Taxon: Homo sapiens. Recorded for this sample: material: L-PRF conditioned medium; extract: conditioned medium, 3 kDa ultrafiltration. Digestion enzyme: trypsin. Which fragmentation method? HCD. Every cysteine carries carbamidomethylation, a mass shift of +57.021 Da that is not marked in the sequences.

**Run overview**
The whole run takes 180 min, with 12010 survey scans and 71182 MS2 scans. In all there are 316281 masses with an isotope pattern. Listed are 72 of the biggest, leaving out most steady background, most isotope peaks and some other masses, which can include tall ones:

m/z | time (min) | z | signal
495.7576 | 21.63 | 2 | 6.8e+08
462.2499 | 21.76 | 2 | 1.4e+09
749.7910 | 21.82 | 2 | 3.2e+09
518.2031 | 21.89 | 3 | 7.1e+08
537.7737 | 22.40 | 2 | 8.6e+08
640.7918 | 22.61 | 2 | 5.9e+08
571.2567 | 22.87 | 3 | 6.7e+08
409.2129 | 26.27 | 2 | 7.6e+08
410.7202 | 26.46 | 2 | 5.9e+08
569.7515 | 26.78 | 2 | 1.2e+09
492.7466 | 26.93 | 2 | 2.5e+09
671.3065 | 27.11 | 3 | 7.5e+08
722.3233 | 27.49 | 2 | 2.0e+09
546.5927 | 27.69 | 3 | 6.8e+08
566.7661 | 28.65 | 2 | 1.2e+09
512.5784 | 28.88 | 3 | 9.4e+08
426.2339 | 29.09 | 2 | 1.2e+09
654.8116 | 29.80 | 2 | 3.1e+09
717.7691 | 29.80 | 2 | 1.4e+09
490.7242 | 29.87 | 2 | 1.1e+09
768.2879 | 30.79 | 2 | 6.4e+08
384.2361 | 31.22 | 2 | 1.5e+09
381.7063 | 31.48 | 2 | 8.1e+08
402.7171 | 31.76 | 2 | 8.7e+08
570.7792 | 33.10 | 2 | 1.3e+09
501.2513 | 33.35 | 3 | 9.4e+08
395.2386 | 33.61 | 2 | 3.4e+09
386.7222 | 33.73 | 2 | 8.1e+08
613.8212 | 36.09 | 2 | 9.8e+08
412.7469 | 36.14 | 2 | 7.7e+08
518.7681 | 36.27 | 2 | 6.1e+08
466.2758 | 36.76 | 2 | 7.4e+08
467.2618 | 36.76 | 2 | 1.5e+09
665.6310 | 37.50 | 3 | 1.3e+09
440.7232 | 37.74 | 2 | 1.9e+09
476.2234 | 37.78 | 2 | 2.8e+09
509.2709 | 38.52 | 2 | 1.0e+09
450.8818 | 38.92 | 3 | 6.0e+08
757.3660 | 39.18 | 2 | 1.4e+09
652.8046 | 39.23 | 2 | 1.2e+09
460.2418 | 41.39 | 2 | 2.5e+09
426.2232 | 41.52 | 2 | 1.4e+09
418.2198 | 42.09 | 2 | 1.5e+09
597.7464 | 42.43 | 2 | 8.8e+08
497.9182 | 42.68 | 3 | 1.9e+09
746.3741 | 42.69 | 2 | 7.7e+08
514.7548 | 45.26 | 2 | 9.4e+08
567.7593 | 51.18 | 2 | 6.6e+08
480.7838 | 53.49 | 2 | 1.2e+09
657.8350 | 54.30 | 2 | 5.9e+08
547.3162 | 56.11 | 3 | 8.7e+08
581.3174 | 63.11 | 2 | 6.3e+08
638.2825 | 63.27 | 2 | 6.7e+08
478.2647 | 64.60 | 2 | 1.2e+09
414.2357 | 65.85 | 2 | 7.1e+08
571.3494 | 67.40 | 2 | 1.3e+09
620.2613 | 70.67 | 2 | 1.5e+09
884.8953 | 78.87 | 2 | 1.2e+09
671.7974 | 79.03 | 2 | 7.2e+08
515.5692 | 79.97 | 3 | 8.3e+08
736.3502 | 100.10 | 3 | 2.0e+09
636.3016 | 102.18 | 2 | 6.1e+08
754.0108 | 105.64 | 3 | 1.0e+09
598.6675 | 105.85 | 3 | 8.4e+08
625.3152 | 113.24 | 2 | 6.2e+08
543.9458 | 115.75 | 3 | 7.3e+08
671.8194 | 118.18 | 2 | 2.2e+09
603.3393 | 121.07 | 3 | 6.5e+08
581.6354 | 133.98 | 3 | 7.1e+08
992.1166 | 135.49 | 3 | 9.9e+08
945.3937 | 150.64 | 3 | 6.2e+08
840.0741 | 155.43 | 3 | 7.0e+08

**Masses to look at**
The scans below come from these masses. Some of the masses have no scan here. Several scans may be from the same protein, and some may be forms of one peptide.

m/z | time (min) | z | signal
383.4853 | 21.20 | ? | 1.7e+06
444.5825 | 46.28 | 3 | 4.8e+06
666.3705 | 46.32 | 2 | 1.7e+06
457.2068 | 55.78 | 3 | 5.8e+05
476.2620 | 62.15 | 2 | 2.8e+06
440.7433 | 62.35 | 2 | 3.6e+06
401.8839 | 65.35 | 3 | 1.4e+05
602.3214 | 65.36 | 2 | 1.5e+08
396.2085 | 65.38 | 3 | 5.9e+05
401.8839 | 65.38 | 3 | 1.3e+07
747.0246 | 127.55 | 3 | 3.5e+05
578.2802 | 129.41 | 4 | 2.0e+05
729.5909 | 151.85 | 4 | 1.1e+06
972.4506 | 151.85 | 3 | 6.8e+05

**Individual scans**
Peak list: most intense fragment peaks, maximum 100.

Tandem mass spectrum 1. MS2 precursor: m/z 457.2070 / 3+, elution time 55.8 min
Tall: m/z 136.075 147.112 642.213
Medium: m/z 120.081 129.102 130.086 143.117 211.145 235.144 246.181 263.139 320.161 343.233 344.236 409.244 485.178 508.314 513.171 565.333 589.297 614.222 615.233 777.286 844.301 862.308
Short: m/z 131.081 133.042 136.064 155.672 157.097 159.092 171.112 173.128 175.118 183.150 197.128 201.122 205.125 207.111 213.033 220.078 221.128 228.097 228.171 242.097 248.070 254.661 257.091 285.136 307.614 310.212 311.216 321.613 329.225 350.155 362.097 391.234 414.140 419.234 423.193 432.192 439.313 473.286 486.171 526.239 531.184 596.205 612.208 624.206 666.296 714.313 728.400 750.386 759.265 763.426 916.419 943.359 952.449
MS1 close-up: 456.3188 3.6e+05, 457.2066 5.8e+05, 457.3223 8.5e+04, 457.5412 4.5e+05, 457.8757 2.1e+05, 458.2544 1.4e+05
Sequences that fit:
#1 SCAVAEYGVYVK + an aluminium ion in place of three protons (+23.958 Da) (site open) (prob. 0.90)
Peak assignments:
mz,ion
147.112,y1+
246.181,y2+
409.244,y3+
205.125,y3++
508.314,y4+
254.661,y4++
565.333,y5+
728.400,y6+
952.449,y8+
248.070,b2+
642.213,b6+
862.308,b8+
129.102,y1-H2O+
130.086,y1-NH3+
228.171,y2-H2O+
391.234,y3-H2O+
432.192,y7-H2O++
624.206,b6-H2O+
844.301,b8-H2O+
943.359,b9-H2O+
220.078,a2+
614.222,a6+
143.117,internal AV-CO
157.097,internal GV
171.112,internal AV
235.144,internal VY-CO
263.139,internal VY
320.161,internal YGV
133.042,imm C(cam)
136.075,imm Y

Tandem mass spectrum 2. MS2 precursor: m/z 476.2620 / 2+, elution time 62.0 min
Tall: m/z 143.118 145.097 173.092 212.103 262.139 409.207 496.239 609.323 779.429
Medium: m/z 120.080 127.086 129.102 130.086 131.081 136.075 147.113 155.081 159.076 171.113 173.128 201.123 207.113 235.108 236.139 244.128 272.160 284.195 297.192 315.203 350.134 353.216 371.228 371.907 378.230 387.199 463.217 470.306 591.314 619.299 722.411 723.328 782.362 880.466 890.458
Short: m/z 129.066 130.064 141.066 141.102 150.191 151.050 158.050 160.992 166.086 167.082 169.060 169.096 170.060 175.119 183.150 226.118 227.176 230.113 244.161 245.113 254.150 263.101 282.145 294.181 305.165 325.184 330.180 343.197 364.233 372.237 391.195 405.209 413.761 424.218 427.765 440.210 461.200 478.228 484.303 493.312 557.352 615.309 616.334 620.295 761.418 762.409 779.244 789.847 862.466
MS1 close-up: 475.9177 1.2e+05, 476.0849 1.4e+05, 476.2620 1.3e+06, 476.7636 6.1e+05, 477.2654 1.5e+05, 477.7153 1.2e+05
Sequences that fit:
#1 ATGILSFDK (prob. 0.99)
Peak assignments:
mz,ion
147.113,y1+
262.139,y2+
409.207,y3+
496.239,y4+
609.323,y5+
305.165,y5++
722.411,y6+
779.429,y7+
173.092,b2+
230.113,b3+
343.197,b4+
129.102,y1-H2O+
130.086,y1-NH3+
244.128,y2-H2O+
245.113,y2-NH3+
391.195,y3-H2O+
478.228,y4-H2O+
591.314,y5-H2O+
761.418,y7-H2O+
762.409,y7-NH3+
862.466,y8-H2O+
155.081,b2-H2O+
212.103,b3-H2O+
325.184,b4-H2O+
145.097,a2+
315.203,a4+
131.081,internal TG-CO
141.066,internal TG-H2O
143.118,internal GI-CO
159.076,internal TG
171.113,internal GI
173.128,internal LS-CO
201.123,internal LS
207.113,internal SF-CO
227.176,internal IL
235.108,internal SF
254.150,internal TGI-H2O
263.101,internal FD
272.160,internal TGI
284.195,internal GIL
350.134,internal SFD
371.228,internal GILS
463.217,internal LSFD
120.080,imm F

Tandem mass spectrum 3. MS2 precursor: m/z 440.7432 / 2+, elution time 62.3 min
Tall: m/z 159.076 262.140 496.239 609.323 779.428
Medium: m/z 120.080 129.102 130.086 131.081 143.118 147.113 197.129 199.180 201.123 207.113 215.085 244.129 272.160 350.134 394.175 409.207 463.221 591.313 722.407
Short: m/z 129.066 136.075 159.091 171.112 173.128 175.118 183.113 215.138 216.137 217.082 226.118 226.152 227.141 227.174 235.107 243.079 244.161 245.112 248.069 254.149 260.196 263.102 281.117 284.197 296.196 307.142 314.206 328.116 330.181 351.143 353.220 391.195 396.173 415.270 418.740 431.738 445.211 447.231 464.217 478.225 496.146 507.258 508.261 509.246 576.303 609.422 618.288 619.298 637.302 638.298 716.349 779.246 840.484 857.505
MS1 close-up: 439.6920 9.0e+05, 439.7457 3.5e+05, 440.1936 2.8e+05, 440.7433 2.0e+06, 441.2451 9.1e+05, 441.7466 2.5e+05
Against scan 2, this peptide measures about 71.04 Da lighter. The peaks in common include that scan's y1+, y2+, y3+, y4+, y5+, y6+ and y7+. Shifted by that mass: that scan's b3+ to 159.076 (b2+ here), b4+ to 272.160 (b3+ here).
Sequences that fit:
#1 TGILSFDK (prob. 0.99)
Peak assignments:
mz,ion
147.113,y1+
262.140,y2+
409.207,y3+
496.239,y4+
609.323,y5+
722.407,y6+
779.428,y7+
159.076,b2+
272.160,b3+
129.102,y1-H2O+
130.086,y1-NH3+
244.129,y2-H2O+
245.112,y2-NH3+
391.195,y3-H2O+
478.225,y4-H2O+
591.313,y5-H2O+
254.149,b3-H2O+
131.081,a2+
431.738,prec-H2O++
143.118,internal GI-CO
171.112,internal GI
173.128,internal LS-CO
183.113,internal LS-H2O
199.180,internal IL-CO
201.123,internal LS
207.113,internal SF-CO
227.174,internal IL
235.107,internal SF
263.102,internal FD
284.197,internal GIL
296.196,internal ILS-H2O
314.206,internal ILS
350.134,internal SFD
463.221,internal LSFD
120.080,imm F

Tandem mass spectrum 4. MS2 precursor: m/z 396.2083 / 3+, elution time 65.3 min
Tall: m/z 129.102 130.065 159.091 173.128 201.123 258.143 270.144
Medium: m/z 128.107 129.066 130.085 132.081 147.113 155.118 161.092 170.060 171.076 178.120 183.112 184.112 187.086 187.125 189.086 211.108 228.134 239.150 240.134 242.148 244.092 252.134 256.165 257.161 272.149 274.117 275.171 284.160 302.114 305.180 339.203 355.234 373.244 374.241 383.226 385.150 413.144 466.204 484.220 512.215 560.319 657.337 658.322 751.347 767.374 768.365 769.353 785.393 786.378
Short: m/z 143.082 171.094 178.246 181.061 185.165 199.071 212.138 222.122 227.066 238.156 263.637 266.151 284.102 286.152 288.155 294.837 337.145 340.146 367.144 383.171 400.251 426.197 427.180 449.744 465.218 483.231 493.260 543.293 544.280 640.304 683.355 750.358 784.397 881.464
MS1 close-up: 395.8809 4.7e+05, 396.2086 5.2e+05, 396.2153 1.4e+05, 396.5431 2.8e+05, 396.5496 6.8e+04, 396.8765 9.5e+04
Sequences that fit: unidentified

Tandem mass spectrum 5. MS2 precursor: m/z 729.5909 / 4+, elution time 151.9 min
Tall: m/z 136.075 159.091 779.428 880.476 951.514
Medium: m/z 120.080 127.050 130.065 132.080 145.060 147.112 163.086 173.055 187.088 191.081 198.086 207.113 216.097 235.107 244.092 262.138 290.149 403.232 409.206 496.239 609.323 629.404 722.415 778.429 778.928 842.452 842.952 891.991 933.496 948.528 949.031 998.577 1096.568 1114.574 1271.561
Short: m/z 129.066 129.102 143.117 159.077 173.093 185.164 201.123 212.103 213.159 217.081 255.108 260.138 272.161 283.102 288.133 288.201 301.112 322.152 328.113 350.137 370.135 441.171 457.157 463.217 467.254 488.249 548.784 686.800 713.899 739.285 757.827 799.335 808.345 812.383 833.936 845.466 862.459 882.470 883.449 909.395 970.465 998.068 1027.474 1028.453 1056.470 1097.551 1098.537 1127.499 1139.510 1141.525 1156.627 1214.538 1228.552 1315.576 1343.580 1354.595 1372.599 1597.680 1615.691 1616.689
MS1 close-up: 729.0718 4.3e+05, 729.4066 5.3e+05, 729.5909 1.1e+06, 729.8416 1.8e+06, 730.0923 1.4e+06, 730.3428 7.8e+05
Compared with scan 2, this peptide measures about 1963.83 Da heavier. The peaks in common include scan 2's y1+, y2+, y3+, y4+, y5+ and y7+.
Sequences that fit:
#1 GDAGSAFAVHDLEEDTWYATGILSFDK (prob. 0.99)
Peak assignments:
mz,ion
147.112,y1+
262.138,y2+
409.206,y3+
496.239,y4+
609.323,y5+
779.428,y7+
880.476,y8+
951.514,y9+
1114.574,y10+
173.055,b2+
244.092,b3+
301.112,b4+
1141.525,b12+
757.827,b15++
1615.691,b16+
808.345,b16++
129.102,y1-H2O+
862.459,y8-H2O+
933.496,y9-H2O+
467.254,y9-H2O++
1096.568,y10-H2O+
1097.551,y10-NH3+
548.784,y10-H2O++
283.102,b4-H2O+
370.135,b5-H2O+
441.171,b6-H2O+
1597.680,b16-H2O+
799.335,b16-H2O++
145.060,a2+
216.097,a3+
129.066,internal AG
159.077,internal SA
173.093,internal AT
201.123,internal LS
207.113,internal YA-CO
217.081,internal DT
235.107,internal YA
260.138,internal TW-CO
272.161,internal TGI
288.133,internal TW
290.149,internal AFA
463.217,internal LSFD
120.080,imm F
136.075,imm Y
159.091,imm W
1616.689,b16+ 13C

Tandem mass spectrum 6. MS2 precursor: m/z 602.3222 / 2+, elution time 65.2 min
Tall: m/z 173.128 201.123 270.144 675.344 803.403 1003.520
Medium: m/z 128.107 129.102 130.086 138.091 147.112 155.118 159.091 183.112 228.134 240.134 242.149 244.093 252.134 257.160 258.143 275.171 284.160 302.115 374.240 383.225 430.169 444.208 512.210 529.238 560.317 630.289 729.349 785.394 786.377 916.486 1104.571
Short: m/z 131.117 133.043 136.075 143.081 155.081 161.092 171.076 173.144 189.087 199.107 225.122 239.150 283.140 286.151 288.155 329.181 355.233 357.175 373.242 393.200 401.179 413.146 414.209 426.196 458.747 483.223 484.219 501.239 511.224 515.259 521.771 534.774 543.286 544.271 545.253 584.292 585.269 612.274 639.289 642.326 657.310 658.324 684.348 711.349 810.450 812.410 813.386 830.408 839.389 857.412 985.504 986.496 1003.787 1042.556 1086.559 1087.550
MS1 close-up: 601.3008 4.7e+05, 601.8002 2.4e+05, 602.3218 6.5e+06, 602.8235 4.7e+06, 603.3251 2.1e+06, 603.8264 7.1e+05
Sequences that fit:
#1 VTSIQDWVQK (prob. 0.99)
Peak assignments:
mz,ion
147.112,y1+
275.171,y2+
374.240,y3+
560.317,y4+
675.344,y5+
803.403,y6+
916.486,y7+
458.747,y7++
1003.520,y8+
1104.571,y9+
201.123,b2+
288.155,b3+
830.408,b7+
129.102,y1-H2O+
130.086,y1-NH3+
257.160,y2-H2O+
258.143,y2-NH3+
543.286,y4-NH3+
658.324,y5-NH3+
785.394,y6-H2O+
786.377,y6-NH3+
393.200,y6-H2O++
985.504,y8-H2O+
986.496,y8-NH3+
1086.559,y9-H2O+
1087.550,y9-NH3+
544.271,y9-NH3++
183.112,b2-H2O+
270.144,b3-H2O+
383.225,b4-H2O+
173.128,a2+
161.092,internal TS-CO
171.076,internal TS-H2O
189.087,internal TS
228.134,internal VQ
242.149,internal IQ
244.093,internal QD
302.115,internal DW
329.181,internal SIQ
357.175,internal IQD
401.179,internal DWV
430.169,internal QDW
444.208,internal SIQD
529.238,internal QDWV
159.091,imm W

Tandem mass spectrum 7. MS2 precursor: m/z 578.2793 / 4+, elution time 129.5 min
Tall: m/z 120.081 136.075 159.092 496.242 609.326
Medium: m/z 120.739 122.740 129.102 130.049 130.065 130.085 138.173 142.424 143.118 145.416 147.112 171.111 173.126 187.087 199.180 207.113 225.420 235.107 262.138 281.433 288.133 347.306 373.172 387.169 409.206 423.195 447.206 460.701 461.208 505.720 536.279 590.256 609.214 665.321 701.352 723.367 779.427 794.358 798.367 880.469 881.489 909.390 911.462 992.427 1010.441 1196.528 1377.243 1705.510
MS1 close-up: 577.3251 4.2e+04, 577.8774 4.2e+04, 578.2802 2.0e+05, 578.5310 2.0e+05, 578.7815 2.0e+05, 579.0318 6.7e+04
Relative to scan 5, this peptide measures about 605.25 Da lighter. Shared peaks include that scan's y1+, y2+, y3+, y4+, y5+, y7+ and y8+. Moved by the same mass, divided by the ion's charge: scan 5's b12+ to 536.279 (b5+ here), b16+ to 1010.441 (b9+ here), b16++ to 505.720 (b9++ here).
Sequences that fit:
#1 AVHDLEEDTWYATGILSFDK (prob. 0.99)
Peak assignments:
mz,ion
147.112,y1+
262.138,y2+
409.206,y3+
496.242,y4+
609.326,y5+
779.427,y7+
880.469,y8+
701.352,y12++
171.111,b2+
423.195,b4+
536.279,b5+
665.321,b6+
794.358,b7+
909.390,b8+
1010.441,b9+
505.720,b9++
1196.528,b10+
129.102,y1-H2O+
130.085,y1-NH3+
992.427,b9-H2O+
143.118,a2+
207.113,internal YA-CO
235.107,internal YA
288.133,internal TW
120.081,imm F
136.075,imm Y
159.092,imm W

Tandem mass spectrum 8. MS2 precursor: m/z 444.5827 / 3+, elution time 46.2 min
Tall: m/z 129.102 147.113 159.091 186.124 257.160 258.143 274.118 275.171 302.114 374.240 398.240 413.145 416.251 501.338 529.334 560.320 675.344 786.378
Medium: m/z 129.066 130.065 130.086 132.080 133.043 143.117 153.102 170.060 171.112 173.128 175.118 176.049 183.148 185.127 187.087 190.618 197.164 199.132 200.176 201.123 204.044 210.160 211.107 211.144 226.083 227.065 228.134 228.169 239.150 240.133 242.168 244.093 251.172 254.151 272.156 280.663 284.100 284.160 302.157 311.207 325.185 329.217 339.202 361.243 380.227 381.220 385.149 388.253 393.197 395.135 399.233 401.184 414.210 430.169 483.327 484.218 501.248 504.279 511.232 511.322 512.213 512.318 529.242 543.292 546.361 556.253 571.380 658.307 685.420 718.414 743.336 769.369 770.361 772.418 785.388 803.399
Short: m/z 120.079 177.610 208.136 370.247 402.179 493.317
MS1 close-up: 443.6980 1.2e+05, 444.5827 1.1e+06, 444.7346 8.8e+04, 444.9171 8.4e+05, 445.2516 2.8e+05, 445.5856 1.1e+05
Compared with scan 6, the neutral mass is about 128.10 Da heavier. The peaks in common include scan 6's y1+, y2+, y3+, y4+, y5+ and y6+. Shifted by that mass: scan 6's b2+ to 329.217 (b3+ here), b3+ to 416.251 (b4+ here).
Sequences that fit:
#1 KVTSIQDWVQK (prob. 0.99)
Peak assignments:
mz,ion
147.113,y1+
275.171,y2+
374.240,y3+
560.320,y4+
280.663,y4++
675.344,y5+
803.399,y6+
228.169,b2+
329.217,b3+
416.251,b4+
529.334,b5+
772.418,b7+
129.102,y1-H2O+
130.086,y1-NH3+
257.160,y2-H2O+
258.143,y2-NH3+
543.292,y4-NH3+
785.388,y6-H2O+
786.378,y6-NH3+
393.197,y6-H2O++
210.160,b2-H2O+
211.144,b2-NH3+
311.207,b3-H2O+
398.240,b4-H2O+
511.322,b5-H2O+
200.176,a2+
388.253,a4+
501.338,a5+
173.128,internal VT-CO
201.123,internal VT
228.134,internal VQ
244.093,internal QD
274.118,internal DW-CO
302.114,internal DW
401.184,internal DWV
414.210,internal WVQ
430.169,internal QDW
529.242,internal QDWV
159.091,imm W

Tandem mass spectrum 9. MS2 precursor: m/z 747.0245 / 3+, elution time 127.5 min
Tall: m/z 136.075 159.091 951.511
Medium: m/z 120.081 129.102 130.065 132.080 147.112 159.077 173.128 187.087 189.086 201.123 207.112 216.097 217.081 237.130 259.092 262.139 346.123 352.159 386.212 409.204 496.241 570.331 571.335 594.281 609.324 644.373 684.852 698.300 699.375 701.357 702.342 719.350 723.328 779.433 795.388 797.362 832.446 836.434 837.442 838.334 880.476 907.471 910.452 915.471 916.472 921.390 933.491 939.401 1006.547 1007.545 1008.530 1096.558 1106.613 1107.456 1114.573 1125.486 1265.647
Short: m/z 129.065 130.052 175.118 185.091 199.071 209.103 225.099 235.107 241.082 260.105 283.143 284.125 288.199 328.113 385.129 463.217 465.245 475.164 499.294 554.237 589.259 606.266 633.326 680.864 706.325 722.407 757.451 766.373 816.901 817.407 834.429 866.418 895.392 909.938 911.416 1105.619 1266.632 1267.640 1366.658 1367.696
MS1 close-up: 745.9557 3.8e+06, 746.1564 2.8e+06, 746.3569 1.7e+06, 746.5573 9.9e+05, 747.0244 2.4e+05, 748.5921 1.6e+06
Compared with scan 7, this peptide measures about 71.04 Da lighter. Recurring here: that scan's y1+, y2+, y3+, y4+, y5+, y7+, y8+ and y12++. Moved by the same mass: scan 7's b4+ to 352.159 (b3+ here), b5+ to 465.245 (b4+ here), b6+ to 594.281 (b5+ here), b7+ to 723.328 (b6+ here), b9+ to 939.401 (b8+ here).
Sequences that fit:
#1 VHDLEEDTWYATGILSFDK (prob. 0.99)
Peak assignments:
mz,ion
147.112,y1+
262.139,y2+
409.204,y3+
496.241,y4+
609.324,y5+
722.407,y6+
779.433,y7+
880.476,y8+
951.511,y9+
1114.573,y10+
701.357,y12++
237.130,b2+
352.159,b3+
465.245,b4+
594.281,b5+
723.328,b6+
939.401,b8+
1125.486,b9+
129.102,y1-H2O+
933.491,y9-H2O+
1096.558,y10-H2O+
921.390,b8-H2O+
554.237,b9-H2O++
159.077,internal TG
173.128,internal LS-CO
189.086,internal DT-CO
199.071,internal DT-H2O
201.123,internal LS
207.112,internal YA-CO
217.081,internal DT
235.107,internal YA
241.082,internal EE-H2O
259.092,internal EE
328.113,internal EDT-H2O
346.123,internal EDT
463.217,internal LSFD
475.164,internal EEDT
120.081,imm F
136.075,imm Y
159.091,imm W

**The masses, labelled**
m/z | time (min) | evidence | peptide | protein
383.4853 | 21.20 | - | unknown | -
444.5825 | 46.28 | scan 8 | KVTSIQDWVQK | HP
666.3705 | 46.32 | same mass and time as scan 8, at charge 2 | KVTSIQDWVQK | HP
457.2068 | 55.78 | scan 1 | SCAVAEYGVYVK + an aluminium ion in place of three protons (+23.958 Da) (site open) | HP (or a close relative)
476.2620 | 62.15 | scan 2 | ATGILSFDK | HP
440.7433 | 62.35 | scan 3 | TGILSFDK | HP
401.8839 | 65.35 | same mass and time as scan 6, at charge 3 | VTSIQDWVQK | HP
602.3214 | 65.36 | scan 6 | VTSIQDWVQK | HP
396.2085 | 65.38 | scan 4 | unknown | -
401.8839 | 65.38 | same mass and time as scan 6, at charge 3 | VTSIQDWVQK | HP
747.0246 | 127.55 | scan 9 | VHDLEEDTWYATGILSFDK | HP
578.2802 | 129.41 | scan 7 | AVHDLEEDTWYATGILSFDK | HP
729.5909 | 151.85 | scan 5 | GDAGSAFAVHDLEEDTWYATGILSFDK | HP
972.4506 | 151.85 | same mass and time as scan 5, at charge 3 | GDAGSAFAVHDLEEDTWYATGILSFDK | HP

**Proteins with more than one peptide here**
- Scans 1, 2, 3, 5, 6, 7, 8 and 9: 8 peptides of Haptoglobin (HP, P00738). These scans cover residues 353-401 of its 406 residues. 1 of the peptides could also come from a close relative.